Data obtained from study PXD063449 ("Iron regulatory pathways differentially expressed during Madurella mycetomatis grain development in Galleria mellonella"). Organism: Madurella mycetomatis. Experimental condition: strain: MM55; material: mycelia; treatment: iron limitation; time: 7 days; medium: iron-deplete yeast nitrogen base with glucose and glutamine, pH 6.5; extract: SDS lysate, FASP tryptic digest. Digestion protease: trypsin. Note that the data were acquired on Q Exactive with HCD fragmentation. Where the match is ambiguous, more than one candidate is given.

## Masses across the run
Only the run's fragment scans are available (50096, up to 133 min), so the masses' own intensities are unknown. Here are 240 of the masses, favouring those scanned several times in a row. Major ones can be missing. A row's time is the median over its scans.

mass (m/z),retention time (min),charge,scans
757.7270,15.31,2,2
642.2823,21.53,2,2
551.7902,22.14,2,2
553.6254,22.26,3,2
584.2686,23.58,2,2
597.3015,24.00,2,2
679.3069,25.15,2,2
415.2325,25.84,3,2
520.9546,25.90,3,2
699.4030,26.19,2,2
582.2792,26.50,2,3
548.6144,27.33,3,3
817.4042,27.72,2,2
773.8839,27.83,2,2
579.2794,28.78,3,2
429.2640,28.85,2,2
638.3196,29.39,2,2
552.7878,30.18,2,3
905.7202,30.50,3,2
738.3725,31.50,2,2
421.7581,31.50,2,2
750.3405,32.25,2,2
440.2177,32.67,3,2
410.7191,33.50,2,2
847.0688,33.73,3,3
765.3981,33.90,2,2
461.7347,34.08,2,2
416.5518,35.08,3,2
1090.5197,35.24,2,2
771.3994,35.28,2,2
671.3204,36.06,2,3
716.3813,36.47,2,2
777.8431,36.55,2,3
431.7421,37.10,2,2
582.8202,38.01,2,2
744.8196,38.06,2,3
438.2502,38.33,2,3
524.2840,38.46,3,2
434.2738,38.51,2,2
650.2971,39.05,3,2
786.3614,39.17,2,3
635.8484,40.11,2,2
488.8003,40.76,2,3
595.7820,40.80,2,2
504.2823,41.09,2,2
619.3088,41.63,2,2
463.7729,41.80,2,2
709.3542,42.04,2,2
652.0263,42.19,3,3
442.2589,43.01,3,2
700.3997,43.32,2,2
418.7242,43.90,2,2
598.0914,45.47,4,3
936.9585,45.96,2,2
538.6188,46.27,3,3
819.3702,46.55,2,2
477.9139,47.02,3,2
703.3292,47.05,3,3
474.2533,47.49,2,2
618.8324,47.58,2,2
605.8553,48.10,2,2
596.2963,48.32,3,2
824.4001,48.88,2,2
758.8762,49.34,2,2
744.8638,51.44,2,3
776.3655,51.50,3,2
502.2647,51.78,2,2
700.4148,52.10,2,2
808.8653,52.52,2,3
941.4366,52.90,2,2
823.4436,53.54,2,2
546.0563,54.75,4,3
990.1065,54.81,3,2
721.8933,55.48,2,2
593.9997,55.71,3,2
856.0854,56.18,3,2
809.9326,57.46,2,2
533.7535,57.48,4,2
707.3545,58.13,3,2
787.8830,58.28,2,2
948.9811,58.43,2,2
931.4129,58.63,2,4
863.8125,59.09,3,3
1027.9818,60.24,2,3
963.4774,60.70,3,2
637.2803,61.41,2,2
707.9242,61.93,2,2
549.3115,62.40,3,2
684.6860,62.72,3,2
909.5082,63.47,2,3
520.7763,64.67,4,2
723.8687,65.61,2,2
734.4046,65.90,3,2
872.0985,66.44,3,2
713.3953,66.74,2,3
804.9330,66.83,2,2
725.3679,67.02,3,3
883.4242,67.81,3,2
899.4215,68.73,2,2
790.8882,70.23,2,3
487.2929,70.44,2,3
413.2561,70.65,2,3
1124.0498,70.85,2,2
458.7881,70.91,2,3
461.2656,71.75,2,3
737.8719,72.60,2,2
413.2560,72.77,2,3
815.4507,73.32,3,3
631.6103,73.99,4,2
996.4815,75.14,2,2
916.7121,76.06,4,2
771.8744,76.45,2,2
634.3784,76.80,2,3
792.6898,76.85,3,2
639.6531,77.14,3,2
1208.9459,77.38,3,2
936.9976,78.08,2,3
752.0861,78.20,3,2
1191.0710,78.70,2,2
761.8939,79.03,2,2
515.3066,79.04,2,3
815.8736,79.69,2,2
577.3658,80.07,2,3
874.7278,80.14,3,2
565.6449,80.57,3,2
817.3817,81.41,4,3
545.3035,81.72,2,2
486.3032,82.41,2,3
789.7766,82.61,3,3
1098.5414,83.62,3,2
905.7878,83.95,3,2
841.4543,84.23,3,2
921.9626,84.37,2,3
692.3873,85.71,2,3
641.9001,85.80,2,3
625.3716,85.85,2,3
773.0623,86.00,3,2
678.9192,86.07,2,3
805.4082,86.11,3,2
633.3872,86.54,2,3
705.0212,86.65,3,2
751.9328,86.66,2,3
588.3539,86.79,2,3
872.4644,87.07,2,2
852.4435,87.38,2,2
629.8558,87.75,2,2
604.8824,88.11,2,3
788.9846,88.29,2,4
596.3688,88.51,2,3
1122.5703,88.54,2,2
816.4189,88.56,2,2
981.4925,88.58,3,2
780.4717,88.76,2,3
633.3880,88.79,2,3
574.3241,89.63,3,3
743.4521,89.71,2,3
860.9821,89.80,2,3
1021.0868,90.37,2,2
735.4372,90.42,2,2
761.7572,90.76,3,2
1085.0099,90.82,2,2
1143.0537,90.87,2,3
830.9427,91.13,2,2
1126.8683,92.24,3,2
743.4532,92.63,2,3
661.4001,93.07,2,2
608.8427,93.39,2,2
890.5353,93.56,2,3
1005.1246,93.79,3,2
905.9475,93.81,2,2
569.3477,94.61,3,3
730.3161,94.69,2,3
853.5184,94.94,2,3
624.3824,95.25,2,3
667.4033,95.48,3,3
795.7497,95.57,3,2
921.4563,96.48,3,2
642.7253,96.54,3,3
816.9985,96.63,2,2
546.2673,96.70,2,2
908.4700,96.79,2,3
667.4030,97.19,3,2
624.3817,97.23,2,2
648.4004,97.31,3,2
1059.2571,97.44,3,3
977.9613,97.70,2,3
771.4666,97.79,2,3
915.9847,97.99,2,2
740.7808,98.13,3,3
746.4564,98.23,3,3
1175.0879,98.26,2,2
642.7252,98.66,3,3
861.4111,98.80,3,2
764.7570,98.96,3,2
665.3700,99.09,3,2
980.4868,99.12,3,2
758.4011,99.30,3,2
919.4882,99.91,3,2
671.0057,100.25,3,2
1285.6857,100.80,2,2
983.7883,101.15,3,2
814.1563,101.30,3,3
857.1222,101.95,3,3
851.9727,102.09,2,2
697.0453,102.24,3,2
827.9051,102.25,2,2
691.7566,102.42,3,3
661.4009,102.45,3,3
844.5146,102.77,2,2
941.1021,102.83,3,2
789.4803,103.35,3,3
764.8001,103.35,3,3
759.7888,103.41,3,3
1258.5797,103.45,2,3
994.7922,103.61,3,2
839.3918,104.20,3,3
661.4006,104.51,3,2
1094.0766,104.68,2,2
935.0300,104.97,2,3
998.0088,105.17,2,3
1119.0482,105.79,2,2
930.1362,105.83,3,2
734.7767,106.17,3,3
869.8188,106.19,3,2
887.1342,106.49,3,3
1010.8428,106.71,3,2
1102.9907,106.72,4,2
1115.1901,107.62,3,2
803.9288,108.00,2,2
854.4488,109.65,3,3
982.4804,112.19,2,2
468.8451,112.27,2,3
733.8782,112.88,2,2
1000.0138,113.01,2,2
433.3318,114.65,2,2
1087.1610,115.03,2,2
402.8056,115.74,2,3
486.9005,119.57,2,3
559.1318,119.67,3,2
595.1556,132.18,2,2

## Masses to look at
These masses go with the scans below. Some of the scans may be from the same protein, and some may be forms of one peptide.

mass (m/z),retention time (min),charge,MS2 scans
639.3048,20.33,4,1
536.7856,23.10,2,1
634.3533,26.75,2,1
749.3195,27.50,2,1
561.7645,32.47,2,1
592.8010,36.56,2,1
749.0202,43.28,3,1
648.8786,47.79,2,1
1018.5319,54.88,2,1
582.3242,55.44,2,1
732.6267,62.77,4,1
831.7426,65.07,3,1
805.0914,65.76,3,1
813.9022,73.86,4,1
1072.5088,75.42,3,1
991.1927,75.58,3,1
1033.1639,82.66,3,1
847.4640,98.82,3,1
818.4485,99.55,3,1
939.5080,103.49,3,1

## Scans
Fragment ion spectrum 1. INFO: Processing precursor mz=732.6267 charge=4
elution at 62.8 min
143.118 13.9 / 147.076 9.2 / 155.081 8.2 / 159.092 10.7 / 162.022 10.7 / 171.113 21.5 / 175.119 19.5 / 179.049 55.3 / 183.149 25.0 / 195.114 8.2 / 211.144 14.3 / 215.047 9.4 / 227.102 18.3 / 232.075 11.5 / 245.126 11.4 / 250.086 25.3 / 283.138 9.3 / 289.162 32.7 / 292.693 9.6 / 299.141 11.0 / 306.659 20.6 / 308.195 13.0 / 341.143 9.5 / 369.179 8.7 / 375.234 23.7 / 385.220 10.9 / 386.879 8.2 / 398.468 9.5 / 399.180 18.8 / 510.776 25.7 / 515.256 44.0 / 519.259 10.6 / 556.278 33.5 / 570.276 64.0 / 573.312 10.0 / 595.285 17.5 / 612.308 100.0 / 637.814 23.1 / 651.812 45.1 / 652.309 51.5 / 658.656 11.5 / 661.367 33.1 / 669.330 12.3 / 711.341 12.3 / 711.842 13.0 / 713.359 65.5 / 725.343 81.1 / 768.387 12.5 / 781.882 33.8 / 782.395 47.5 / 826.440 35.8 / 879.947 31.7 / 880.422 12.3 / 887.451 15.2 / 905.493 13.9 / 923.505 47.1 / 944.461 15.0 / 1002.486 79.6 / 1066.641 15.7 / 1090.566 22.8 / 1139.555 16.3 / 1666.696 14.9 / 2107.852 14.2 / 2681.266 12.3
Best match: YLRVEPEDHYFLLTEPPLTPPENR picked at isotope +2 (confident)
Protein: Actin-related protein 3 (MMYC01_200736, A0A175WFZ8)
Fragment annotation:
143.118 13.9 "?" / 147.076 9.2 "?" / 155.081 8.2 "?" / 159.092 10.7 "?" / 162.022 10.7 "?" / 171.113 21.5 "?" / 175.119 19.5 "y1" / 179.049 55.3 "?" / 183.149 25.0 "int(PL-CO)" / 195.114 8.2 "int(PP)" / 211.144 14.3 "int(PL)" / 215.047 9.4 "?" / 227.102 18.3 "int(EP)" / 232.075 11.5 "?" / 245.126 11.4 "?" / 250.086 25.3 "?" / 283.138 9.3 "?" / 289.162 32.7 "y2" / 292.693 9.6 "?" / 299.141 11.0 "?" / 306.659 20.6 "y5++" / 308.195 13.0 "int(PPL)" / 341.143 9.5 "int(PEN)" / 369.179 8.7 "?" / 375.234 23.7 "?" / 385.220 10.9 "int(RVE)" / 386.879 8.2 "?" / 398.468 9.5 "?" / 399.180 18.8 "?" / 510.776 25.7 "y9++" / 515.256 44.0 "y4" / 519.259 10.6 "?" / 556.278 33.5 "?" / 570.276 64.0 "b9++" / 573.312 10.0 "?" / 595.285 17.5 "y5-NH3" / 612.308 100.0 "y5" / 637.814 23.1 "?" / 651.812 45.1 "b10++" / 652.309 51.5 "b10++ iso1" / 658.656 11.5 "?" / 661.367 33.1 "b5" / 669.330 12.3 "?" / 711.341 12.3 "?" / 711.842 13.0 "?" / 713.359 65.5 "y6" / 725.343 81.1 "b11++" / 768.387 12.5 "?" / 781.882 33.8 "b12++" / 782.395 47.5 "?" / 826.440 35.8 "y7" / 879.947 31.7 "b14-H2O++" / 880.422 12.3 "?" / 887.451 15.2 "b7" / 905.493 13.9 "y8-H2O" / 923.505 47.1 "y8" / 944.461 15.0 "b15-H2O++" / 1002.486 79.6 "b8" / 1066.641 15.7 "?" / 1090.566 22.8 "?" / 1139.555 16.3 "b9" / 1666.696 14.9 "?" / 2107.852 14.2 "?" / 2681.266 12.3 "?"

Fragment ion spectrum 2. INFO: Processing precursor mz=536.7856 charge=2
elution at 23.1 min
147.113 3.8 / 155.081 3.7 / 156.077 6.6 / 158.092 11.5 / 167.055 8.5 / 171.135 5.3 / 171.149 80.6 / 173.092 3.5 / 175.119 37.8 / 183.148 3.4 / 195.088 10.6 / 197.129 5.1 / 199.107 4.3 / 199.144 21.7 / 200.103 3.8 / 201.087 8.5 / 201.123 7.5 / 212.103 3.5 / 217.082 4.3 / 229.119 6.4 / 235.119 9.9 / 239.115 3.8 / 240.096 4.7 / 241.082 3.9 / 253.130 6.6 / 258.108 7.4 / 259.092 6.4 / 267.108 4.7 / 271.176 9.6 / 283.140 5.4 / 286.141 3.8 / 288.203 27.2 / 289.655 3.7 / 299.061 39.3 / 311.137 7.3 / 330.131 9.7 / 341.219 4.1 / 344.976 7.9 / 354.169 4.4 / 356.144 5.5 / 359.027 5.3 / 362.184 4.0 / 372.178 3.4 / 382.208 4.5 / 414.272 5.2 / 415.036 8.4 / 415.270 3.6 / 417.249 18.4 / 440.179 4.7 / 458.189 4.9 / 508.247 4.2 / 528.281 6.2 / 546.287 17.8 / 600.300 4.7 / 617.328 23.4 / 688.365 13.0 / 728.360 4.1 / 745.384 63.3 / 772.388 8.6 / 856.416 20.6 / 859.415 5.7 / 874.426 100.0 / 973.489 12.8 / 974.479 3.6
Best match: VVEGAAEELR (confident)
Protein: Spermatogenesis-associated protein 20 (MMYC01_201289, A0A175WFE9)
Fragment annotation:
147.113 3.8 "?" / 155.081 3.7 "?" / 156.077 6.6 "?" / 158.092 11.5 "y1-NH3" / 167.055 8.5 "?" / 171.135 5.3 "?" / 171.149 80.6 "a2" / 173.092 3.5 "int(AE-CO)" / 175.119 37.8 "y1" / 183.148 3.4 "?" / 195.088 10.6 "?" / 197.129 5.1 "?" / 199.107 4.3 "?" / 199.144 21.7 "b2" / 200.103 3.8 "int(GAA)" / 201.087 8.5 "int(AE)" / 201.123 7.5 "int(VE-CO)" / 212.103 3.5 "?" / 217.082 4.3 "?" / 229.119 6.4 "int(VE)" / 235.119 9.9 "?" / 239.115 3.8 "?" / 240.096 4.7 "int(EGA-H2O)" / 241.082 3.9 "int(EE-H2O)" / 253.130 6.6 "?" / 258.108 7.4 "int(EGA)" / 259.092 6.4 "int(EE)" / 267.108 4.7 "?" / 271.176 9.6 "y2-NH3" / 283.140 5.4 "?" / 286.141 3.8 "int(VEG)" / 288.203 27.2 "y2" / 289.655 3.7 "?" / 299.061 39.3 "?" / 311.137 7.3 "?" / 330.131 9.7 "int(AEE)" / 341.219 4.1 "?" / 344.976 7.9 "?" / 354.169 4.4 "int(EEL-H2O)" / 356.144 5.5 "?" / 359.027 5.3 "?" / 362.184 4.0 "?" / 372.178 3.4 "int(EEL)" / 382.208 4.5 "?" / 414.272 5.2 "?" / 415.036 8.4 "?" / 415.270 3.6 "?" / 417.249 18.4 "y3" / 440.179 4.7 "?" / 458.189 4.9 "?" / 508.247 4.2 "?" / 528.281 6.2 "prec-NH3++" / 546.287 17.8 "y4" / 600.300 4.7 "y5-NH3" / 617.328 23.4 "y5" / 688.365 13.0 "y6" / 728.360 4.1 "y7-NH3" / 745.384 63.3 "y7" / 772.388 8.6 "?" / 856.416 20.6 "y8-H2O" / 859.415 5.7 "?" / 874.426 100.0 "y8" / 973.489 12.8 "y9" / 974.479 3.6 "?"

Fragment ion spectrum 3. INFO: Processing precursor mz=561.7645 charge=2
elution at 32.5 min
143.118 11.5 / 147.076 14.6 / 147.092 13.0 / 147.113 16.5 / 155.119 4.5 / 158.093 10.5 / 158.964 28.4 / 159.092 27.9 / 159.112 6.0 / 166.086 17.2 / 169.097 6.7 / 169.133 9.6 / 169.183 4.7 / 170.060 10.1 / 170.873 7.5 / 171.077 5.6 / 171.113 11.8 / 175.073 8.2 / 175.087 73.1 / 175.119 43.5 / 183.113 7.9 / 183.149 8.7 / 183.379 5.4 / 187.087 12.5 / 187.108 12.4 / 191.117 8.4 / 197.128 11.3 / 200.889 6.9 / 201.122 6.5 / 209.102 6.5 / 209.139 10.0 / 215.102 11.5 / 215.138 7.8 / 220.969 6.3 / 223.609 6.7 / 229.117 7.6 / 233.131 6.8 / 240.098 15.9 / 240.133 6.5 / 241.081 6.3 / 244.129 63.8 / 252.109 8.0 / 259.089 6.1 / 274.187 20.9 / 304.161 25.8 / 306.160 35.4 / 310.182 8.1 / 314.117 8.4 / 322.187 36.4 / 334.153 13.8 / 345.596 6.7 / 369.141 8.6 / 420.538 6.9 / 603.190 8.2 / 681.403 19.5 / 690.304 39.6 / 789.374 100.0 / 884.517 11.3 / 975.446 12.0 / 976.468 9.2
Best match: FWVEQEER (confident)
Protein: Spermatogenesis-associated protein 20 (MMYC01_201289, A0A175WFE9)
Fragment annotation:
143.118 11.5 "?" / 147.076 14.6 "?" / 147.092 13.0 "?" / 147.113 16.5 "?" / 155.119 4.5 "?" / 158.093 10.5 "y1-NH3" / 158.964 28.4 "?" / 159.092 27.9 "Imm-W" / 159.112 6.0 "?" / 166.086 17.2 "?" / 169.097 6.7 "?" / 169.133 9.6 "?" / 169.183 4.7 "?" / 170.060 10.1 "?" / 170.873 7.5 "?" / 171.077 5.6 "?" / 171.113 11.8 "?" / 175.073 8.2 "?" / 175.087 73.1 "?" / 175.119 43.5 "y1" / 183.113 7.9 "?" / 183.149 8.7 "?" / 183.379 5.4 "?" / 187.087 12.5 "?" / 187.108 12.4 "?" / 191.117 8.4 "?" / 197.128 11.3 "?" / 200.889 6.9 "?" / 201.122 6.5 "?" / 209.102 6.5 "?" / 209.139 10.0 "?" / 215.102 11.5 "?" / 215.138 7.8 "?" / 220.969 6.3 "?" / 223.609 6.7 "?" / 229.117 7.6 "?" / 233.131 6.8 "?" / 240.098 15.9 "?" / 240.133 6.5 "?" / 241.081 6.3 "?" / 244.129 63.8 "?" / 252.109 8.0 "?" / 259.089 6.1 "?" / 274.187 20.9 "?" / 304.161 25.8 "y2" / 306.160 35.4 "a2" / 310.182 8.1 "?" / 314.117 8.4 "?" / 322.187 36.4 "?" / 334.153 13.8 "b2" / 345.596 6.7 "?" / 369.141 8.6 "?" / 420.538 6.9 "?" / 603.190 8.2 "?" / 681.403 19.5 "?" / 690.304 39.6 "y5" / 789.374 100.0 "y6" / 884.517 11.3 "?" / 975.446 12.0 "y7" / 976.468 9.2 "?"

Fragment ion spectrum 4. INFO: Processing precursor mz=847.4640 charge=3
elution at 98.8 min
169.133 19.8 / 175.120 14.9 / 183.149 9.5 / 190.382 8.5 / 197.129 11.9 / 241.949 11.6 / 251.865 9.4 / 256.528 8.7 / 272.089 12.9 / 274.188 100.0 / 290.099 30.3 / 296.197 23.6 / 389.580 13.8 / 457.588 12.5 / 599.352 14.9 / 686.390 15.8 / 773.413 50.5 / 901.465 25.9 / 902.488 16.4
Best match: SSDFLTPLPVVVDGVIQSSPIDVR (probable)
Protein: Actin-related protein 3 (MMYC01_200736, A0A175WFZ8)
Fragment annotation:
169.133 19.8 "int(PV-CO)" / 175.120 14.9 "y1" / 183.149 9.5 "?" / 190.382 8.5 "?" / 197.129 11.9 "int(PV)" / 241.949 11.6 "?" / 251.865 9.4 "?" / 256.528 8.7 "?" / 272.089 12.9 "b3-H2O" / 274.188 100.0 "y2" / 290.099 30.3 "b3" / 296.197 23.6 "int(PVV)" / 389.580 13.8 "?" / 457.588 12.5 "?" / 599.352 14.9 "y5" / 686.390 15.8 "y6" / 773.413 50.5 "y7" / 901.465 25.9 "y8" / 902.488 16.4 "?"

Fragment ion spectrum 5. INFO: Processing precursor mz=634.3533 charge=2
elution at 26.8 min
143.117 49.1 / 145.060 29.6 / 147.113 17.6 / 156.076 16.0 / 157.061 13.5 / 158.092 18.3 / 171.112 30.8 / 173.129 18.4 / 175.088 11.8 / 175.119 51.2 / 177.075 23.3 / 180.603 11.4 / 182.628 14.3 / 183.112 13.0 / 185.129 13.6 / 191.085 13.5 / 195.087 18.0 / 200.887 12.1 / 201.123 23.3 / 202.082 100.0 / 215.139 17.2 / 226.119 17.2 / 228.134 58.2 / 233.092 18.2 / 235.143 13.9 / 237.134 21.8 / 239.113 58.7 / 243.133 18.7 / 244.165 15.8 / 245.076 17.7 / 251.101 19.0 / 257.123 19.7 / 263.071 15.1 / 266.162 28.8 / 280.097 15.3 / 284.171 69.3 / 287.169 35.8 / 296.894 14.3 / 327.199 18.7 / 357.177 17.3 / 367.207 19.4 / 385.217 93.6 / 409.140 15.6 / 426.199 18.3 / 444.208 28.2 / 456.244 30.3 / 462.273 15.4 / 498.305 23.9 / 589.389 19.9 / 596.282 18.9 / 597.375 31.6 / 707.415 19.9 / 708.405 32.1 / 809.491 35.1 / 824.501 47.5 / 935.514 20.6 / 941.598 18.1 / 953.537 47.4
Best match: SGGLEVQVITHK (confident)
Protein: Actin-related protein 3 (MMYC01_200736, A0A175WFZ8)
Fragment annotation:
143.117 49.1 "?" / 145.060 29.6 "b2" / 147.113 17.6 "y1" / 156.076 16.0 "?" / 157.061 13.5 "?" / 158.092 18.3 "?" / 171.112 30.8 "?" / 173.129 18.4 "?" / 175.088 11.8 "?" / 175.119 51.2 "?" / 177.075 23.3 "?" / 180.603 11.4 "?" / 182.628 14.3 "?" / 183.112 13.0 "?" / 185.129 13.6 "?" / 191.085 13.5 "?" / 195.087 18.0 "?" / 200.887 12.1 "?" / 201.123 23.3 "?" / 202.082 100.0 "b3" / 215.139 17.2 "?" / 226.119 17.2 "?" / 228.134 58.2 "int(GGL)" / 233.092 18.2 "?" / 235.143 13.9 "?" / 237.134 21.8 "?" / 239.113 58.7 "?" / 243.133 18.7 "?" / 244.165 15.8 "?" / 245.076 17.7 "?" / 251.101 19.0 "?" / 257.123 19.7 "?" / 263.071 15.1 "?" / 266.162 28.8 "y2-H2O" / 280.097 15.3 "?" / 284.171 69.3 "y2" / 287.169 35.8 "?" / 296.894 14.3 "?" / 327.199 18.7 "?" / 357.177 17.3 "int(EVQ)" / 367.207 19.4 "y3-H2O" / 385.217 93.6 "y3" / 409.140 15.6 "?" / 426.199 18.3 "b5-H2O" / 444.208 28.2 "b5" / 456.244 30.3 "int(EVQV)" / 462.273 15.4 "?" / 498.305 23.9 "y4" / 589.389 19.9 "?" / 596.282 18.9 "?" / 597.375 31.6 "y5" / 707.415 19.9 "y6-H2O" / 708.405 32.1 "y6-NH3" / 809.491 35.1 "?" / 824.501 47.5 "y7" / 935.514 20.6 "y8-H2O" / 941.598 18.1 "?" / 953.537 47.4 "y8"

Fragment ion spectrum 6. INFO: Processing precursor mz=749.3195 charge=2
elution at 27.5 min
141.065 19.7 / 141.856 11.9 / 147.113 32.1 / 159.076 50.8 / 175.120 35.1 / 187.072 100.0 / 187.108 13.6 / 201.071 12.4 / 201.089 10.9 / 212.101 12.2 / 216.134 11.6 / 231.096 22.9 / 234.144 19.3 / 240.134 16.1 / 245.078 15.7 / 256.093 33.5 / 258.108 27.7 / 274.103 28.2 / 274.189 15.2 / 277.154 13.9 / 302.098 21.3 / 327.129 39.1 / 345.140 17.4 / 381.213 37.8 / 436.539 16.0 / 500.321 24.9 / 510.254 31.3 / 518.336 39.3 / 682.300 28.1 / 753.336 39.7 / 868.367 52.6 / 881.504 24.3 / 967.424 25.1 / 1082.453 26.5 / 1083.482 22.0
Best match: ADASADVDAGDEFSK (confident)
Protein: Large ribosomal subunit protein mL54 (MMYC01_202860, A0A175WAX9)
Fragment annotation:
141.065 19.7 "?" / 141.856 11.9 "?" / 147.113 32.1 "y1" / 159.076 50.8 "a2" / 175.120 35.1 "?" / 187.072 100.0 "b2" / 187.108 13.6 "?" / 201.071 12.4 "?" / 201.089 10.9 "?" / 212.101 12.2 "?" / 216.134 11.6 "y2-H2O" / 231.096 22.9 "?" / 234.144 19.3 "y2" / 240.134 16.1 "?" / 245.078 15.7 "int(DE)" / 256.093 33.5 "int(DAS-H2O)" / 258.108 27.7 "b3" / 274.103 28.2 "int(DAS)" / 274.189 15.2 "?" / 277.154 13.9 "?" / 302.098 21.3 "int(GDE)" / 327.129 39.1 "b4-H2O" / 345.140 17.4 "b4" / 381.213 37.8 "y3" / 436.539 16.0 "?" / 500.321 24.9 "?" / 510.254 31.3 "y4" / 518.336 39.3 "?" / 682.300 28.1 "y6" / 753.336 39.7 "y7" / 868.367 52.6 "y8" / 881.504 24.3 "?" / 967.424 25.1 "?" / 1082.453 26.5 "y10" / 1083.482 22.0 "?"

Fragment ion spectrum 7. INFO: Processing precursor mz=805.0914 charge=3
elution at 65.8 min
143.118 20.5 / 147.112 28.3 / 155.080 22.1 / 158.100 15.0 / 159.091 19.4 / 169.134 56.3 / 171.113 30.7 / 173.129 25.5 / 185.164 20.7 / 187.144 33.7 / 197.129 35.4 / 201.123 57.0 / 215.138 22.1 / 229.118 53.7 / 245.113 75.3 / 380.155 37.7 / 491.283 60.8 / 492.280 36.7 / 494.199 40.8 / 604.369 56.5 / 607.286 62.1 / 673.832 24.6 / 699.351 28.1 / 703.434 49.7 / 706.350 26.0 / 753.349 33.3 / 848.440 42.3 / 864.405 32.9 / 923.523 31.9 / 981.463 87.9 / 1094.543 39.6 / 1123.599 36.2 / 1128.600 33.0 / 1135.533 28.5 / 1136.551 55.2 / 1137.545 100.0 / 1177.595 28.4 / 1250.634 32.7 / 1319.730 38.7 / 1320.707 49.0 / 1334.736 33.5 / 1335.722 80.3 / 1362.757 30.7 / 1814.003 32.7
Best match: IDSGDGVTHVIPVAEGYVIGSSIK (probable)
Protein: Actin-related protein 3 (MMYC01_200736, A0A175WFZ8)
Fragment annotation:
143.118 20.5 "?" / 147.112 28.3 "y1" / 155.080 22.1 "?" / 158.100 15.0 "?" / 159.091 19.4 "?" / 169.134 56.3 "?" / 171.113 30.7 "?" / 173.129 25.5 "?" / 185.164 20.7 "?" / 187.144 33.7 "?" / 197.129 35.4 "?" / 201.123 57.0 "a2" / 215.138 22.1 "?" / 229.118 53.7 "b2" / 245.113 75.3 "?" / 380.155 37.7 "?" / 491.283 60.8 "y5" / 492.280 36.7 "?" / 494.199 40.8 "?" / 604.369 56.5 "y6" / 607.286 62.1 "?" / 673.832 24.6 "?" / 699.351 28.1 "?" / 703.434 49.7 "y7" / 706.350 26.0 "?" / 753.349 33.3 "?" / 848.440 42.3 "?" / 864.405 32.9 "?" / 923.523 31.9 "y9" / 981.463 87.9 "b10" / 1094.543 39.6 "b11" / 1123.599 36.2 "y11" / 1128.600 33.0 "?" / 1135.533 28.5 "?" / 1136.551 55.2 "?" / 1137.545 100.0 "?" / 1177.595 28.4 "?" / 1250.634 32.7 "?" / 1319.730 38.7 "y13" / 1320.707 49.0 "?" / 1334.736 33.5 "?" / 1335.722 80.3 "?" / 1362.757 30.7 "?" / 1814.003 32.7 "?"

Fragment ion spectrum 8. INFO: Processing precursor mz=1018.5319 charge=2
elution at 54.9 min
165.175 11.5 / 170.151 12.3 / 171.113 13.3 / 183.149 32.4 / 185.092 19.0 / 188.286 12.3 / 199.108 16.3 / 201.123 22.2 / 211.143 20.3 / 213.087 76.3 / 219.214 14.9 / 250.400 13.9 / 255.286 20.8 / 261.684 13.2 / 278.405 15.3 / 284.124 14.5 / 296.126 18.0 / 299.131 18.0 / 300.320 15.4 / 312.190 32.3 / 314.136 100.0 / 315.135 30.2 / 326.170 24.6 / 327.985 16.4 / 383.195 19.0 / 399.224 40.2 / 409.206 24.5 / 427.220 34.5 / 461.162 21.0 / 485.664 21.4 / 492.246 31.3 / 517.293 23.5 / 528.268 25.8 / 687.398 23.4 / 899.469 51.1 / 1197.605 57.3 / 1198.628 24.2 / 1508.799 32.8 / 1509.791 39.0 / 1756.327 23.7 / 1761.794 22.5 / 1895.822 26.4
Best match: TPDLTPITPSNPDAVAEVAK (probable)
Protein: Large ribosomal subunit protein mL54 (MMYC01_202860, A0A175WAX9)
Fragment annotation:
165.175 11.5 "?" / 170.151 12.3 "?" / 171.113 13.3 "a2" / 183.149 32.4 "?" / 185.092 19.0 "?" / 188.286 12.3 "?" / 199.108 16.3 "b2" / 201.123 22.2 "y2-NH3" / 211.143 20.3 "?" / 213.087 76.3 "?" / 219.214 14.9 "?" / 250.400 13.9 "?" / 255.286 20.8 "?" / 261.684 13.2 "?" / 278.405 15.3 "?" / 284.124 14.5 "int(PDA)" / 296.126 18.0 "b3-H2O" / 299.131 18.0 "?" / 300.320 15.4 "?" / 312.190 32.3 "int(LTP)" / 314.136 100.0 "b3" / 315.135 30.2 "?" / 326.170 24.6 "int(PDL)" / 327.985 16.4 "?" / 383.195 19.0 "int(PDAV)" / 399.224 40.2 "a4" / 409.206 24.5 "b4-H2O" / 427.220 34.5 "b4" / 461.162 21.0 "?" / 485.664 21.4 "?" / 492.246 31.3 "?" / 517.293 23.5 "y5" / 528.268 25.8 "b5" / 687.398 23.4 "y7" / 899.469 51.1 "y9" / 1197.605 57.3 "y12" / 1198.628 24.2 "?" / 1508.799 32.8 "y15" / 1509.791 39.0 "y15 iso1" / 1756.327 23.7 "?" / 1761.794 22.5 "?" / 1895.822 26.4 "?"

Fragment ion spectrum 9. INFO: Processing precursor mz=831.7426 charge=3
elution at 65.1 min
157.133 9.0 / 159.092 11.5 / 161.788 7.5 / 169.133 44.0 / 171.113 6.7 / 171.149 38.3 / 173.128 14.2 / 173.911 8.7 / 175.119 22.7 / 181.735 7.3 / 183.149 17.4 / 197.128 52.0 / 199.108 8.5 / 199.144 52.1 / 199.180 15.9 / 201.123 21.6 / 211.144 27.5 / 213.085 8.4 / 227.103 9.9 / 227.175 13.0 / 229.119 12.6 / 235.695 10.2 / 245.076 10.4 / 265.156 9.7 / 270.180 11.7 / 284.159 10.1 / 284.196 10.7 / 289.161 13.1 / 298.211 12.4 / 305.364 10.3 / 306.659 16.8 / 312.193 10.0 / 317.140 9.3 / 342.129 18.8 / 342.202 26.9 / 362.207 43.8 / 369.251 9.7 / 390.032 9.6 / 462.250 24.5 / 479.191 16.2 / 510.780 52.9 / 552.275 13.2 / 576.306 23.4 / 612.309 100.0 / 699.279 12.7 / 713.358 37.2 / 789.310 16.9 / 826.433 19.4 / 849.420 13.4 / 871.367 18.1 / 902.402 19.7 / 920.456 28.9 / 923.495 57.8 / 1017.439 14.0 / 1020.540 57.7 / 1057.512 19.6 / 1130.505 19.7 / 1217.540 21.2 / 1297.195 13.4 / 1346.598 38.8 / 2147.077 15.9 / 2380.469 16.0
Best match: VEPEDHYFLLTEPPLTPPENR (probable)
Protein: Actin-related protein 3 (MMYC01_200736, A0A175WFZ8)
Fragment annotation:
157.133 9.0 "?" / 159.092 11.5 "?" / 161.788 7.5 "?" / 169.133 44.0 "?" / 171.113 6.7 "?" / 171.149 38.3 "?" / 173.128 14.2 "?" / 173.911 8.7 "?" / 175.119 22.7 "y1" / 181.735 7.3 "?" / 183.149 17.4 "?" / 197.128 52.0 "?" / 199.108 8.5 "?" / 199.144 52.1 "?" / 199.180 15.9 "?" / 201.123 21.6 "a2" / 211.144 27.5 "?" / 213.085 8.4 "?" / 227.103 9.9 "?" / 227.175 13.0 "?" / 229.119 12.6 "b2" / 235.695 10.2 "?" / 245.076 10.4 "?" / 265.156 9.7 "?" / 270.180 11.7 "?" / 284.159 10.1 "?" / 284.196 10.7 "?" / 289.161 13.1 "y2" / 298.211 12.4 "?" / 305.364 10.3 "?" / 306.659 16.8 "y5++" / 312.193 10.0 "int(PLT)" / 317.140 9.3 "?" / 342.129 18.8 "int(PED)" / 342.202 26.9 "?" / 362.207 43.8 "?" / 369.251 9.7 "?" / 390.032 9.6 "?" / 462.250 24.5 "y8++" / 479.191 16.2 "int(PEDH)" / 510.780 52.9 "y9++" / 552.275 13.2 "?" / 576.306 23.4 "?" / 612.309 100.0 "y5" / 699.279 12.7 "?" / 713.358 37.2 "y6" / 789.310 16.9 "?" / 826.433 19.4 "y7" / 849.420 13.4 "?" / 871.367 18.1 "?" / 902.402 19.7 "?" / 920.456 28.9 "?" / 923.495 57.8 "y8" / 1017.439 14.0 "b8" / 1020.540 57.7 "y9" / 1057.512 19.6 "?" / 1130.505 19.7 "b9" / 1217.540 21.2 "?" / 1297.195 13.4 "?" / 1346.598 38.8 "?" / 2147.077 15.9 "?" / 2380.469 16.0 "?"

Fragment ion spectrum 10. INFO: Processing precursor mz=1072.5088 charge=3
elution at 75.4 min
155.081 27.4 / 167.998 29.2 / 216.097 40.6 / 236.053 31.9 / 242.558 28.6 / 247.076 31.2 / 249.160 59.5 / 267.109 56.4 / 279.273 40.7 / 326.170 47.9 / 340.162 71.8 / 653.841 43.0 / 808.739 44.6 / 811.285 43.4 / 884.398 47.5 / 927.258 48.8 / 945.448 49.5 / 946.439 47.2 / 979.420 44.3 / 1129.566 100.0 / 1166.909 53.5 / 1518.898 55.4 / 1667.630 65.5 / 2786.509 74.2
Best match: no confident match

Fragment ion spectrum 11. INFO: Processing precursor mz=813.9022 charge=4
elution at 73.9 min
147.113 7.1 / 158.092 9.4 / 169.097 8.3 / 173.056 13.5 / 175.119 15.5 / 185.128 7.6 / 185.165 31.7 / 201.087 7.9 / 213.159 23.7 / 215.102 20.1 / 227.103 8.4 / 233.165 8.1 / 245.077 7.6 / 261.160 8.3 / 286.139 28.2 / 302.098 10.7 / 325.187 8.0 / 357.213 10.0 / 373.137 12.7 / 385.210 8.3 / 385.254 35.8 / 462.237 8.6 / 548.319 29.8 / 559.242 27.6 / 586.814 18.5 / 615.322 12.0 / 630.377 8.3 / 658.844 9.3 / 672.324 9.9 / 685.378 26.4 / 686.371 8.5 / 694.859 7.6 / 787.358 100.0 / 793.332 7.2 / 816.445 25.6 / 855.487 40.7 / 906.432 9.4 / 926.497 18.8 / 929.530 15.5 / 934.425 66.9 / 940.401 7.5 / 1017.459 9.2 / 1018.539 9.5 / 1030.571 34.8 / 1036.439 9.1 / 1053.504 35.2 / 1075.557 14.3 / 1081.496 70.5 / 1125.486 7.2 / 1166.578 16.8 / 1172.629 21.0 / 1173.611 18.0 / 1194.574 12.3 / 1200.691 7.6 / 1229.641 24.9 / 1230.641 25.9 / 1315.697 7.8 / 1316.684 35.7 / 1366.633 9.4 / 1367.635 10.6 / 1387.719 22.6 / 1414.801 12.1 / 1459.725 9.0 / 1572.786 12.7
Best match: RGTEDLDFFIGDEAINAASGPGYGLHYPIR picked at isotope +1 (confident)
Protein: Actin-related protein 3 (MMYC01_200736, A0A175WFZ8)
Fragment annotation:
147.113 7.1 "?" / 158.092 9.4 "b3++" / 169.097 8.3 "?" / 173.056 13.5 "int(GD)" / 175.119 15.5 "y1" / 185.128 7.6 "int(AI)" / 185.165 31.7 "?" / 201.087 7.9 "int(EA)" / 213.159 23.7 "?" / 215.102 20.1 "?" / 227.103 8.4 "?" / 233.165 8.1 "int(FI-CO)" / 245.077 7.6 "int(ED)" / 261.160 8.3 "int(FI)" / 286.139 28.2 "int(IGD)" / 302.098 10.7 "int(GDE)" / 325.187 8.0 "?" / 357.213 10.0 "?" / 373.137 12.7 "int(GDEA)" / 385.210 8.3 "?" / 385.254 35.8 "y3" / 462.237 8.6 "?" / 548.319 29.8 "y4" / 559.242 27.6 "b5" / 586.814 18.5 "y10++" / 615.322 12.0 "y11++" / 630.377 8.3 "?" / 658.844 9.3 "y12++" / 672.324 9.9 "b6" / 685.378 26.4 "y5" / 686.371 8.5 "?" / 694.859 7.6 "?" / 787.358 100.0 "b7" / 793.332 7.2 "?" / 816.445 25.6 "?" / 855.487 40.7 "y7" / 906.432 9.4 "a8" / 926.497 18.8 "?" / 929.530 15.5 "?" / 934.425 66.9 "b8" / 940.401 7.5 "?" / 1017.459 9.2 "?" / 1018.539 9.5 "y8" / 1030.571 34.8 "?" / 1036.439 9.1 "?" / 1053.504 35.2 "a9" / 1075.557 14.3 "y9" / 1081.496 70.5 "b9" / 1125.486 7.2 "?" / 1166.578 16.8 "a10" / 1172.629 21.0 "y10" / 1173.611 18.0 "?" / 1194.574 12.3 "b10" / 1200.691 7.6 "?" / 1229.641 24.9 "y11" / 1230.641 25.9 "y11 iso1" / 1315.697 7.8 "?" / 1316.684 35.7 "y12" / 1366.633 9.4 "b12" / 1367.635 10.6 "b12 iso1" / 1387.719 22.6 "y13" / 1414.801 12.1 "?" / 1459.725 9.0 "?" / 1572.786 12.7 "y15"

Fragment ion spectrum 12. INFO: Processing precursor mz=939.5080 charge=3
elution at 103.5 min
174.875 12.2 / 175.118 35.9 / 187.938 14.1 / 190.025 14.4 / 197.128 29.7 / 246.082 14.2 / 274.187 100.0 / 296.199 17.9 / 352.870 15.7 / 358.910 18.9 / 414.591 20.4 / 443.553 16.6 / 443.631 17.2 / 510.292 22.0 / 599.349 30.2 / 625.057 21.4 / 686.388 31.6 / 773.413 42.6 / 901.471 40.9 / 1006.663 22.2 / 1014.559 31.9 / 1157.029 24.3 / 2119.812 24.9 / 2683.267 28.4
Compared with scan 4, this peptide measures about 276.13 Da heavier. The peaks in common include that scan's y1, y2, y5, y7 and y8.
Best match: IYSSDFLTPLPVVVDGVIQSSPIDVR (probable)
Protein: Actin-related protein 3 (MMYC01_200736, A0A175WFZ8)
Fragment annotation:
174.875 12.2 "?" / 175.118 35.9 "y1" / 187.938 14.1 "?" / 190.025 14.4 "?" / 197.128 29.7 "int(PV)" / 246.082 14.2 "?" / 274.187 100.0 "y2" / 296.199 17.9 "int(PVV)" / 352.870 15.7 "?" / 358.910 18.9 "?" / 414.591 20.4 "?" / 443.553 16.6 "?" / 443.631 17.2 "?" / 510.292 22.0 "int(PVVVD)" / 599.349 30.2 "y5" / 625.057 21.4 "?" / 686.388 31.6 "?" / 773.413 42.6 "y7" / 901.471 40.9 "y8" / 1006.663 22.2 "?" / 1014.559 31.9 "y9" / 1157.029 24.3 "?" / 2119.812 24.9 "?" / 2683.267 28.4 "?"

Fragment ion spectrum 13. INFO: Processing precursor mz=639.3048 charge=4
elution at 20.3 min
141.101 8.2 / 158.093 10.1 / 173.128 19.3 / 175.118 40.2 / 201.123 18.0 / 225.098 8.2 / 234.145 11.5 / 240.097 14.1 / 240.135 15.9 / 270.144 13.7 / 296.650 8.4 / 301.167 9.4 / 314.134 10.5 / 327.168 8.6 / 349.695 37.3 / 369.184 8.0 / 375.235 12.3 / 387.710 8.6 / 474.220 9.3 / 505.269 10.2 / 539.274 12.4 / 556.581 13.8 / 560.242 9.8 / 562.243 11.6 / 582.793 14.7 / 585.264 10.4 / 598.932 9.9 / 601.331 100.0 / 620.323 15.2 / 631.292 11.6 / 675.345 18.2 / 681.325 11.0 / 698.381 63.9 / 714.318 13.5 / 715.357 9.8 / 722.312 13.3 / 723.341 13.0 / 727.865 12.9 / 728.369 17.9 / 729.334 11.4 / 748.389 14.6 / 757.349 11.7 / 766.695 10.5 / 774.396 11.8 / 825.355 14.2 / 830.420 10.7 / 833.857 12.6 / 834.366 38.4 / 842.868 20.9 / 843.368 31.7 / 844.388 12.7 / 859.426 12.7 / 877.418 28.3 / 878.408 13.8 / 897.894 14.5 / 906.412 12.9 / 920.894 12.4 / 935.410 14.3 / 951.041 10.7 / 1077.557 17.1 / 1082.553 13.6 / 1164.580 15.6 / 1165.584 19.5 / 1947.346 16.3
Best match: EQYREQEHSERPDATPPESLR (probable)
Protein: Spermatogenesis-associated protein 20 (MMYC01_201289, A0A175WFE9)
Fragment annotation:
141.101 8.2 "?" / 158.093 10.1 "y1-NH3" / 173.128 19.3 "?" / 175.118 40.2 "y1" / 201.123 18.0 "?" / 225.098 8.2 "?" / 234.145 11.5 "?" / 240.097 14.1 "b2-H2O" / 240.135 15.9 "?" / 270.144 13.7 "int(ATP)" / 296.650 8.4 "?" / 301.167 9.4 "y5++" / 314.134 10.5 "int(PES)" / 327.168 8.6 "?" / 349.695 37.3 "y6++" / 369.184 8.0 "?" / 375.235 12.3 "y3" / 387.710 8.6 "?" / 474.220 9.3 "?" / 505.269 10.2 "?" / 539.274 12.4 "?" / 556.581 13.8 "?" / 560.242 9.8 "b4-NH3" / 562.243 11.6 "b13+++" / 582.793 14.7 "?" / 585.264 10.4 "?" / 598.932 9.9 "?" / 601.331 100.0 "y5" / 620.323 15.2 "?" / 631.292 11.6 "?" / 675.345 18.2 "y12-H2O++" / 681.325 11.0 "?" / 698.381 63.9 "y6" / 714.318 13.5 "?" / 715.357 9.8 "?" / 722.312 13.3 "?" / 723.341 13.0 "?" / 727.865 12.9 "y13++" / 728.369 17.9 "y13++ iso1" / 729.334 11.4 "?" / 748.389 14.6 "?" / 757.349 11.7 "?" / 766.695 10.5 "?" / 774.396 11.8 "?" / 825.355 14.2 "?" / 830.420 10.7 "?" / 833.857 12.6 "b13-H2O++" / 834.366 38.4 "b6" / 842.868 20.9 "b13++" / 843.368 31.7 "b13++ iso1" / 844.388 12.7 "?" / 859.426 12.7 "?" / 877.418 28.3 "?" / 878.408 13.8 "?" / 897.894 14.5 "?" / 906.412 12.9 "?" / 920.894 12.4 "?" / 935.410 14.3 "?" / 951.041 10.7 "?" / 1077.557 17.1 "?" / 1082.553 13.6 "y10" / 1164.580 15.6 "?" / 1165.584 19.5 "?" / 1947.346 16.3 "?"

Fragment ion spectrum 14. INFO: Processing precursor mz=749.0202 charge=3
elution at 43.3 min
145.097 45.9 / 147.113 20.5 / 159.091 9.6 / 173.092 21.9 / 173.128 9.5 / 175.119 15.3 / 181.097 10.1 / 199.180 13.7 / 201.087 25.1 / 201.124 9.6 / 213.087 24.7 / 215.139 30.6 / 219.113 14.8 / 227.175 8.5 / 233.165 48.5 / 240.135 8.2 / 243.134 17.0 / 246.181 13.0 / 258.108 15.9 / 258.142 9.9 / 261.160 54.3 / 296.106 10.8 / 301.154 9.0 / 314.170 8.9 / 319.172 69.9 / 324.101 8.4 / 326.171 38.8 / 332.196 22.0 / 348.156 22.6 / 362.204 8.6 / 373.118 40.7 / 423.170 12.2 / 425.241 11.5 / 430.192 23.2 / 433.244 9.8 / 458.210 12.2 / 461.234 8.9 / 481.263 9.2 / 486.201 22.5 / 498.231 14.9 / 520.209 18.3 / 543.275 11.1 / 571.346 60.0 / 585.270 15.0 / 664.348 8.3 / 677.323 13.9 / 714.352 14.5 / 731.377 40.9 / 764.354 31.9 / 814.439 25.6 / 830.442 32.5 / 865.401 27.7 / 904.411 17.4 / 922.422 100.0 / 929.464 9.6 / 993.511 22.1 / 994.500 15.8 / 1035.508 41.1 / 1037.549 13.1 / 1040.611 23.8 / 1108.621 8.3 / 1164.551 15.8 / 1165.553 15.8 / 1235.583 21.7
Best match: TAQEIKEEYC(+57.02)YVC(+57.02)PDIVK (confident)
Protein: Actin-related protein 3 (MMYC01_200736, A0A175WFZ8)
Fragment annotation:
145.097 45.9 "a2" / 147.113 20.5 "y1" / 159.091 9.6 "?" / 173.092 21.9 "b2" / 173.128 9.5 "?" / 175.119 15.3 "?" / 181.097 10.1 "?" / 199.180 13.7 "?" / 201.087 25.1 "?" / 201.124 9.6 "?" / 213.087 24.7 "?" / 215.139 30.6 "?" / 219.113 14.8 "?" / 227.175 8.5 "?" / 233.165 48.5 "?" / 240.135 8.2 "?" / 243.134 17.0 "?" / 246.181 13.0 "y2" / 258.108 15.9 "?" / 258.142 9.9 "?" / 261.160 54.3 "?" / 296.106 10.8 "?" / 301.154 9.0 "b3" / 314.170 8.9 "?" / 319.172 69.9 "?" / 324.101 8.4 "?" / 326.171 38.8 "int(PDI)" / 332.196 22.0 "?" / 348.156 22.6 "?" / 362.204 8.6 "?" / 373.118 40.7 "int(C(+57.02)PD)" / 423.170 12.2 "int(C(+57.02)YV)" / 425.241 11.5 "int(PDIV)" / 430.192 23.2 "b4" / 433.244 9.8 "?" / 458.210 12.2 "?" / 461.234 8.9 "?" / 481.263 9.2 "?" / 486.201 22.5 "int(C(+57.02)PDI)" / 498.231 14.9 "?" / 520.209 18.3 "?" / 543.275 11.1 "b5" / 571.346 60.0 "y5" / 585.270 15.0 "?" / 664.348 8.3 "?" / 677.323 13.9 "?" / 714.352 14.5 "y6-NH3" / 731.377 40.9 "y6" / 764.354 31.9 "?" / 814.439 25.6 "?" / 830.442 32.5 "y7" / 865.401 27.7 "?" / 904.411 17.4 "?" / 922.422 100.0 "?" / 929.464 9.6 "b8" / 993.511 22.1 "y8" / 994.500 15.8 "?" / 1035.508 41.1 "?" / 1037.549 13.1 "?" / 1040.611 23.8 "?" / 1108.621 8.3 "?" / 1164.551 15.8 "?" / 1165.553 15.8 "?" / 1235.583 21.7 "?"

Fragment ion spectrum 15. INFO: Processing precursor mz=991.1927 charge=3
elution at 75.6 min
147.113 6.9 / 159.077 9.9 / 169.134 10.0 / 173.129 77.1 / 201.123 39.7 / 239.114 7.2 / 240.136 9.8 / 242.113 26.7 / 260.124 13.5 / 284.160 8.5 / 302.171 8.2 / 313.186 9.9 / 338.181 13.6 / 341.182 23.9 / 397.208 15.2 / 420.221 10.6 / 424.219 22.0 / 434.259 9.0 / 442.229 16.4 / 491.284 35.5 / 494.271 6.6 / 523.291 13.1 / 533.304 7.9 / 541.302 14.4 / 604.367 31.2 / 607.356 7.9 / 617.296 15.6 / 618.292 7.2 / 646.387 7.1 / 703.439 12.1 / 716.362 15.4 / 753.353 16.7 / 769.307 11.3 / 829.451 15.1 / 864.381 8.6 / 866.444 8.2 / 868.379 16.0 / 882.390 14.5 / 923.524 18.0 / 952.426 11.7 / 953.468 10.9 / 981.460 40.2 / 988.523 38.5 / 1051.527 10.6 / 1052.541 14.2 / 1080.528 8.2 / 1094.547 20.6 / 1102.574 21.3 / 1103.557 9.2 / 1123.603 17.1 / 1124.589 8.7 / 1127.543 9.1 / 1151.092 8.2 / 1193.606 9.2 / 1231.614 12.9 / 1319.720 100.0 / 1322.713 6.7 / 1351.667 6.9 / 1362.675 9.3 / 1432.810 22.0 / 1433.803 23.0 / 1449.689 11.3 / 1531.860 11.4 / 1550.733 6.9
Compared with scan 7, this peptide measures about 558.30 Da heavier. Shared peaks include scan 7's y1, y5, y6, y7, y9, y11 and y13.
Best match: SLTGTVIDSGDGVTHVIPVAEGYVIGSSIK (probable)
Protein: Actin-related protein 3 (MMYC01_200736, A0A175WFZ8)
Fragment annotation:
147.113 6.9 "y1" / 159.077 9.9 "int(TG)" / 169.134 10.0 "?" / 173.129 77.1 "a2" / 201.123 39.7 "b2" / 239.114 7.2 "int(TH)" / 240.136 9.8 "?" / 242.113 26.7 "int(TGT-H2O)" / 260.124 13.5 "int(TGT)" / 284.160 8.5 "b3-H2O" / 302.171 8.2 "b3" / 313.186 9.9 "?" / 338.181 13.6 "int(VTH)" / 341.182 23.9 "b4-H2O" / 397.208 15.2 "int(PVAE)" / 420.221 10.6 "?" / 424.219 22.0 "?" / 434.259 9.0 "y4" / 442.229 16.4 "b5-H2O" / 491.284 35.5 "y5" / 494.271 6.6 "?" / 523.291 13.1 "?" / 533.304 7.9 "?" / 541.302 14.4 "b6-H2O" / 604.367 31.2 "y6" / 607.356 7.9 "?" / 617.296 15.6 "int(PVAEGY)" / 618.292 7.2 "?" / 646.387 7.1 "?" / 703.439 12.1 "y7" / 716.362 15.4 "?" / 753.353 16.7 "?" / 769.307 11.3 "?" / 829.451 15.1 "?" / 864.381 8.6 "?" / 866.444 8.2 "b18-H2O++" / 868.379 16.0 "?" / 882.390 14.5 "?" / 923.524 18.0 "y9" / 952.426 11.7 "?" / 953.468 10.9 "?" / 981.460 40.2 "?" / 988.523 38.5 "?" / 1051.527 10.6 "?" / 1052.541 14.2 "y10" / 1080.528 8.2 "?" / 1094.547 20.6 "?" / 1102.574 21.3 "?" / 1103.557 9.2 "?" / 1123.603 17.1 "y11" / 1124.589 8.7 "?" / 1127.543 9.1 "?" / 1151.092 8.2 "?" / 1193.606 9.2 "?" / 1231.614 12.9 "?" / 1319.720 100.0 "y13" / 1322.713 6.7 "?" / 1351.667 6.9 "?" / 1362.675 9.3 "?" / 1432.810 22.0 "y14" / 1433.803 23.0 "y14 iso1" / 1449.689 11.3 "?" / 1531.860 11.4 "y15" / 1550.733 6.9 "?"

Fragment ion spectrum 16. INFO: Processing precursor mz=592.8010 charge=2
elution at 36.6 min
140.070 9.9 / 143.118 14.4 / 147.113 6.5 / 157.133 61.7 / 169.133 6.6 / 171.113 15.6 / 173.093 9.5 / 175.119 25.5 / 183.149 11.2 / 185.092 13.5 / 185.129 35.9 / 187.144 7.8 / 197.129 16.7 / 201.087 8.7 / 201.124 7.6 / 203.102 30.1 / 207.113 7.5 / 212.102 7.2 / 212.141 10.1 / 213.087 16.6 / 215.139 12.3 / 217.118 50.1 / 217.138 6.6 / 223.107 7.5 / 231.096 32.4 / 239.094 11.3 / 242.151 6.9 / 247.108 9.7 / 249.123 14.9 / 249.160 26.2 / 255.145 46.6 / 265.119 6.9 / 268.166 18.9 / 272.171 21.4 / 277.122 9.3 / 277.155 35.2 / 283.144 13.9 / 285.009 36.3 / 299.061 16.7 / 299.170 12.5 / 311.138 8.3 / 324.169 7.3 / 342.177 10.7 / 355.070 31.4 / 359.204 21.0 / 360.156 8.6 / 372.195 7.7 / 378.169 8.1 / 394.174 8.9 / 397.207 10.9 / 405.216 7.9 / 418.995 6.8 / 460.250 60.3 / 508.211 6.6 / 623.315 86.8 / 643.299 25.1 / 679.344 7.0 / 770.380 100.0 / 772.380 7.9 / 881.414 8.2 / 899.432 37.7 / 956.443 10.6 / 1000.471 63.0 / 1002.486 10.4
Best match: ALTEFYTSPR (confident)
Protein: Spermatogenesis-associated protein 20 (MMYC01_201289, A0A175WFE9)
Fragment annotation:
140.070 9.9 "?" / 143.118 14.4 "?" / 147.113 6.5 "?" / 157.133 61.7 "a2" / 169.133 6.6 "?" / 171.113 15.6 "?" / 173.093 9.5 "?" / 175.119 25.5 "y1" / 183.149 11.2 "?" / 185.092 13.5 "int(SP)" / 185.129 35.9 "b2" / 187.144 7.8 "int(LT-CO)" / 197.129 16.7 "int(LT-H2O)" / 201.087 8.7 "?" / 201.124 7.6 "?" / 203.102 30.1 "int(TE-CO)" / 207.113 7.5 "?" / 212.102 7.2 "?" / 212.141 10.1 "?" / 213.087 16.6 "int(TE-H2O)" / 215.139 12.3 "int(LT)" / 217.118 50.1 "?" / 217.138 6.6 "?" / 223.107 7.5 "?" / 231.096 32.4 "int(TE)" / 239.094 11.3 "?" / 242.151 6.9 "?" / 247.108 9.7 "int(YT-H2O)" / 249.123 14.9 "?" / 249.160 26.2 "?" / 255.145 46.6 "y2-NH3" / 265.119 6.9 "int(YT)" / 268.166 18.9 "b3-H2O" / 272.171 21.4 "y2" / 277.122 9.3 "?" / 277.155 35.2 "?" / 283.144 13.9 "int(FY-CO)" / 285.009 36.3 "?" / 299.061 16.7 "?" / 299.170 12.5 "?" / 311.138 8.3 "int(FY)" / 324.169 7.3 "?" / 342.177 10.7 "y3-NH3" / 355.070 31.4 "?" / 359.204 21.0 "y3" / 360.156 8.6 "int(TEF-H2O)" / 372.195 7.7 "?" / 378.169 8.1 "int(TEF)" / 394.174 8.9 "?" / 397.207 10.9 "b4-H2O" / 405.216 7.9 "?" / 418.995 6.8 "?" / 460.250 60.3 "y4" / 508.211 6.6 "?" / 623.315 86.8 "y5" / 643.299 25.1 "?" / 679.344 7.0 "?" / 770.380 100.0 "y6" / 772.380 7.9 "?" / 881.414 8.2 "y7-H2O" / 899.432 37.7 "y7" / 956.443 10.6 "?" / 1000.471 63.0 "y8" / 1002.486 10.4 "?"

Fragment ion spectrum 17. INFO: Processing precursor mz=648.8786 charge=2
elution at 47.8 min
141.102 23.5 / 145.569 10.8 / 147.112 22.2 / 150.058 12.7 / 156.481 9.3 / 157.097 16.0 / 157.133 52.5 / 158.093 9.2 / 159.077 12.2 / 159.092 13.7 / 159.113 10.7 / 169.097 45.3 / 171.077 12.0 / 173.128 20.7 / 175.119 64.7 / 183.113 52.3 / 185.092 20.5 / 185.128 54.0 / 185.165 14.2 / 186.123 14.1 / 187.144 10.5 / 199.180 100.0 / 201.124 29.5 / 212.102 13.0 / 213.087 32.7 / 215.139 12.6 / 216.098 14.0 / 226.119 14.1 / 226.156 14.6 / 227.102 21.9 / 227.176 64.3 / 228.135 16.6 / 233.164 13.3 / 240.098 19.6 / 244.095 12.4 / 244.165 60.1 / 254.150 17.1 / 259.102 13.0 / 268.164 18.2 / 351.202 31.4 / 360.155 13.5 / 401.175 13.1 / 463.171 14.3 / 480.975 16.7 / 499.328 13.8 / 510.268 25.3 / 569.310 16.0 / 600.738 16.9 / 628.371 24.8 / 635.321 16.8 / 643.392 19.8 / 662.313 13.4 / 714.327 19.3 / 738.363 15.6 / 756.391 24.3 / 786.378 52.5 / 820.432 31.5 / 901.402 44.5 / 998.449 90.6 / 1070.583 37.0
Best match: ILASGNLEALAPK (likely)
Protein: Large ribosomal subunit protein mL54 (MMYC01_202860, A0A175WAX9), if the peptide is right
Fragment annotation:
141.102 23.5 "?" / 145.569 10.8 "?" / 147.112 22.2 "y1" / 150.058 12.7 "?" / 156.481 9.3 "?" / 157.097 16.0 "?" / 157.133 52.5 "?" / 158.093 9.2 "?" / 159.077 12.2 "?" / 159.092 13.7 "?" / 159.113 10.7 "?" / 169.097 45.3 "?" / 171.077 12.0 "?" / 173.128 20.7 "?" / 175.119 64.7 "?" / 183.113 52.3 "?" / 185.092 20.5 "?" / 185.128 54.0 "?" / 185.165 14.2 "?" / 186.123 14.1 "?" / 187.144 10.5 "?" / 199.180 100.0 "a2" / 201.124 29.5 "?" / 212.102 13.0 "?" / 213.087 32.7 "?" / 215.139 12.6 "?" / 216.098 14.0 "int(ASG)" / 226.119 14.1 "?" / 226.156 14.6 "y2-H2O" / 227.102 21.9 "?" / 227.176 64.3 "b2" / 228.135 16.6 "?" / 233.164 13.3 "?" / 240.098 19.6 "?" / 244.095 12.4 "?" / 244.165 60.1 "y2" / 254.150 17.1 "?" / 259.102 13.0 "int(SGN)" / 268.164 18.2 "?" / 351.202 31.4 "?" / 360.155 13.5 "?" / 401.175 13.1 "?" / 463.171 14.3 "?" / 480.975 16.7 "?" / 499.328 13.8 "y5" / 510.268 25.3 "?" / 569.310 16.0 "?" / 600.738 16.9 "?" / 628.371 24.8 "y6" / 635.321 16.8 "?" / 643.392 19.8 "?" / 662.313 13.4 "?" / 714.327 19.3 "?" / 738.363 15.6 "?" / 756.391 24.3 "?" / 786.378 52.5 "?" / 820.432 31.5 "?" / 901.402 44.5 "?" / 998.449 90.6 "?" / 1070.583 37.0 "y11"

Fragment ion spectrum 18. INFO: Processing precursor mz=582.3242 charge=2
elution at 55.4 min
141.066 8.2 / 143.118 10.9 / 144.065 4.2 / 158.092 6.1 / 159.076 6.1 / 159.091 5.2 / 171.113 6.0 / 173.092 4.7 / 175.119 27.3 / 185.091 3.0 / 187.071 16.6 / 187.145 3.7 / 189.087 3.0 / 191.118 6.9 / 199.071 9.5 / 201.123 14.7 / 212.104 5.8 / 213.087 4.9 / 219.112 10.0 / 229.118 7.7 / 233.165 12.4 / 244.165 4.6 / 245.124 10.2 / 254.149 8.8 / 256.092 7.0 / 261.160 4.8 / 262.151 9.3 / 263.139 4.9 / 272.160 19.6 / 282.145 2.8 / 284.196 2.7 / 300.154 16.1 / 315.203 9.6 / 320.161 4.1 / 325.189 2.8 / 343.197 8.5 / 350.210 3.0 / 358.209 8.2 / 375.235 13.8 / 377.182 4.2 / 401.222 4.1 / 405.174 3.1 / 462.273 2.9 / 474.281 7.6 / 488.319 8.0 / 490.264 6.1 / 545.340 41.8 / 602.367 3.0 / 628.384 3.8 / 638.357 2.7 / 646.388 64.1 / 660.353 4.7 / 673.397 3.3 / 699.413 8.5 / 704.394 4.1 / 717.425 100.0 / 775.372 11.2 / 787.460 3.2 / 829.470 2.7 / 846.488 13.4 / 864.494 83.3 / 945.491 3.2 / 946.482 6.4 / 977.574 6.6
Best match: none found

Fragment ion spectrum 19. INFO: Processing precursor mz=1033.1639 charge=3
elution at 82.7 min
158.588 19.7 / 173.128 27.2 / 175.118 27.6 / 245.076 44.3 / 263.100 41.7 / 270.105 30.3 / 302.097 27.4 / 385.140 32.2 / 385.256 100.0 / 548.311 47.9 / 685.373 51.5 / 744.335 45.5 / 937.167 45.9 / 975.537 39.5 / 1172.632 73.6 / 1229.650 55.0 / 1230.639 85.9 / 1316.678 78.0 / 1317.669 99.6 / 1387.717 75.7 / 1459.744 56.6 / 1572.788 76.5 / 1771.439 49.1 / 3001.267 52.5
Best match: GTEDLDFFIGDEAINAASGPGYGLHYPIR picked at isotope +2 (probable)
Protein: Actin-related protein 3 (MMYC01_200736, A0A175WFZ8)
Fragment annotation:
158.588 19.7 "?" / 173.128 27.2 "?" / 175.118 27.6 "y1" / 245.076 44.3 "int(ED)" / 263.100 41.7 "?" / 270.105 30.3 "b3-H2O" / 302.097 27.4 "int(GDE)" / 385.140 32.2 "b4-H2O" / 385.256 100.0 "y3" / 548.311 47.9 "y4" / 685.373 51.5 "y5" / 744.335 45.5 "?" / 937.167 45.9 "?" / 975.537 39.5 "?" / 1172.632 73.6 "y10" / 1229.650 55.0 "y11" / 1230.639 85.9 "?" / 1316.678 78.0 "y12" / 1317.669 99.6 "?" / 1387.717 75.7 "y13" / 1459.744 56.6 "?" / 1572.788 76.5 "y15" / 1771.439 49.1 "?" / 3001.267 52.5 "?"

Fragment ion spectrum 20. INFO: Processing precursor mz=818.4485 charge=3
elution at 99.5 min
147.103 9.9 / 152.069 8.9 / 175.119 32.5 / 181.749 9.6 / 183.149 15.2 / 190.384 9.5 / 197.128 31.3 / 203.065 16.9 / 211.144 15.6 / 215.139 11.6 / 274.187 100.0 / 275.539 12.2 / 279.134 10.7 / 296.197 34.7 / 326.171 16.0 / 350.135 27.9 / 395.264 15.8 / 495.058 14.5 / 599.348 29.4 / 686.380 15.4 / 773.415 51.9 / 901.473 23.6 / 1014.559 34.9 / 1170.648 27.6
Compared with scan 4, the neutral mass is about 87.05 Da lighter. Recurring here: that scan's y1, y2, y5, y6, y7 and y8.
Best match: SDFLTPLPVVVDGVIQSSPIDVR (probable)
Protein: Actin-related protein 3 (MMYC01_200736, A0A175WFZ8)
Fragment annotation:
147.103 9.9 "?" / 152.069 8.9 "?" / 175.119 32.5 "y1" / 181.749 9.6 "?" / 183.149 15.2 "int(PL-CO)" / 190.384 9.5 "?" / 197.128 31.3 "int(PV)" / 203.065 16.9 "b2" / 211.144 15.6 "int(PL)" / 215.139 11.6 "int(LT)" / 274.187 100.0 "y2" / 275.539 12.2 "?" / 279.134 10.7 "?" / 296.197 34.7 "int(PVV)" / 326.171 16.0 "int(PID)" / 350.135 27.9 "b3" / 395.264 15.8 "int(PVVV)" / 495.058 14.5 "?" / 599.348 29.4 "y5" / 686.380 15.4 "y6" / 773.415 51.9 "y7" / 901.473 23.6 "y8" / 1014.559 34.9 "y9" / 1170.648 27.6 "y11"

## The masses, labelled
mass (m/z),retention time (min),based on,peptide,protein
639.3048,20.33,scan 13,EQYREQEHSERPDATPPESLR,Spermatogenesis-associated protein 20 (A0A175WFE9)
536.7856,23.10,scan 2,VVEGAAEELR,Spermatogenesis-associated protein 20 (A0A175WFE9)
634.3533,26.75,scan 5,SGGLEVQVITHK,Actin-related protein 3 (A0A175WFZ8)
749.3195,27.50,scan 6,ADASADVDAGDEFSK,Large ribosomal subunit protein mL54 (A0A175WAX9)
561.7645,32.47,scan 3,FWVEQEER,Spermatogenesis-associated protein 20 (A0A175WFE9)
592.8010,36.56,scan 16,ALTEFYTSPR,Spermatogenesis-associated protein 20 (A0A175WFE9)
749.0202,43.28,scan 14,TAQEIKEEYC(+57.02)YVC(+57.02)PDIVK,Actin-related protein 3 (A0A175WFZ8)
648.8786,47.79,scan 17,ILASGNLEALAPK (uncertain),"Large ribosomal subunit protein mL54 (A0A175WAX9), if the peptide is right"
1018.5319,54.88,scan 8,TPDLTPITPSNPDAVAEVAK,Large ribosomal subunit protein mL54 (A0A175WAX9)
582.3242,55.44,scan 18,no label,-
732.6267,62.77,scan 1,YLRVEPEDHYFLLTEPPLTPPENR picked at isotope +2,Actin-related protein 3 (A0A175WFZ8)
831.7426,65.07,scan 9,VEPEDHYFLLTEPPLTPPENR,Actin-related protein 3 (A0A175WFZ8)
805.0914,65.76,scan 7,IDSGDGVTHVIPVAEGYVIGSSIK,Actin-related protein 3 (A0A175WFZ8)
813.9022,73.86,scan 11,RGTEDLDFFIGDEAINAASGPGYGLHYPIR picked at isotope +1,Actin-related protein 3 (A0A175WFZ8)
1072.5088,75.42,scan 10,no label,-
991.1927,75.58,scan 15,SLTGTVIDSGDGVTHVIPVAEGYVIGSSIK,Actin-related protein 3 (A0A175WFZ8)
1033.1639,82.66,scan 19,GTEDLDFFIGDEAINAASGPGYGLHYPIR picked at isotope +2,Actin-related protein 3 (A0A175WFZ8)
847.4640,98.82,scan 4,SSDFLTPLPVVVDGVIQSSPIDVR,Actin-related protein 3 (A0A175WFZ8)
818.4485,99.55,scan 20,SDFLTPLPVVVDGVIQSSPIDVR,Actin-related protein 3 (A0A175WFZ8)
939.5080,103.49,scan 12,IYSSDFLTPLPVVVDGVIQSSPIDVR,Actin-related protein 3 (A0A175WFZ8)

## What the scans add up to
- Scans 1, 4, 5, 7, 9, 11, 12, 14, 15, 19 and 20: 11 peptides of Actin-related protein 3 (MMYC01_200736, A0A175WFZ8). These scans cover residues 75-104, 125-148, 187-216, 245-262, 307-332 and 379-390 of its 439 residues.
- Scans 2, 3, 13 and 16: 4 peptides of Spermatogenesis-associated protein 20 (MMYC01_201289, A0A175WFE9). These scans cover residues 7-27, 185-192, 739-748 and 776-785 of its 797 residues.
- Scans 6 and 8: 2 peptides of Large ribosomal subunit protein mL54 (MMYC01_202860, A0A175WAX9). These scans cover residues 50-69 and 116-130 of its 213 residues. Scan 17 may belong here too.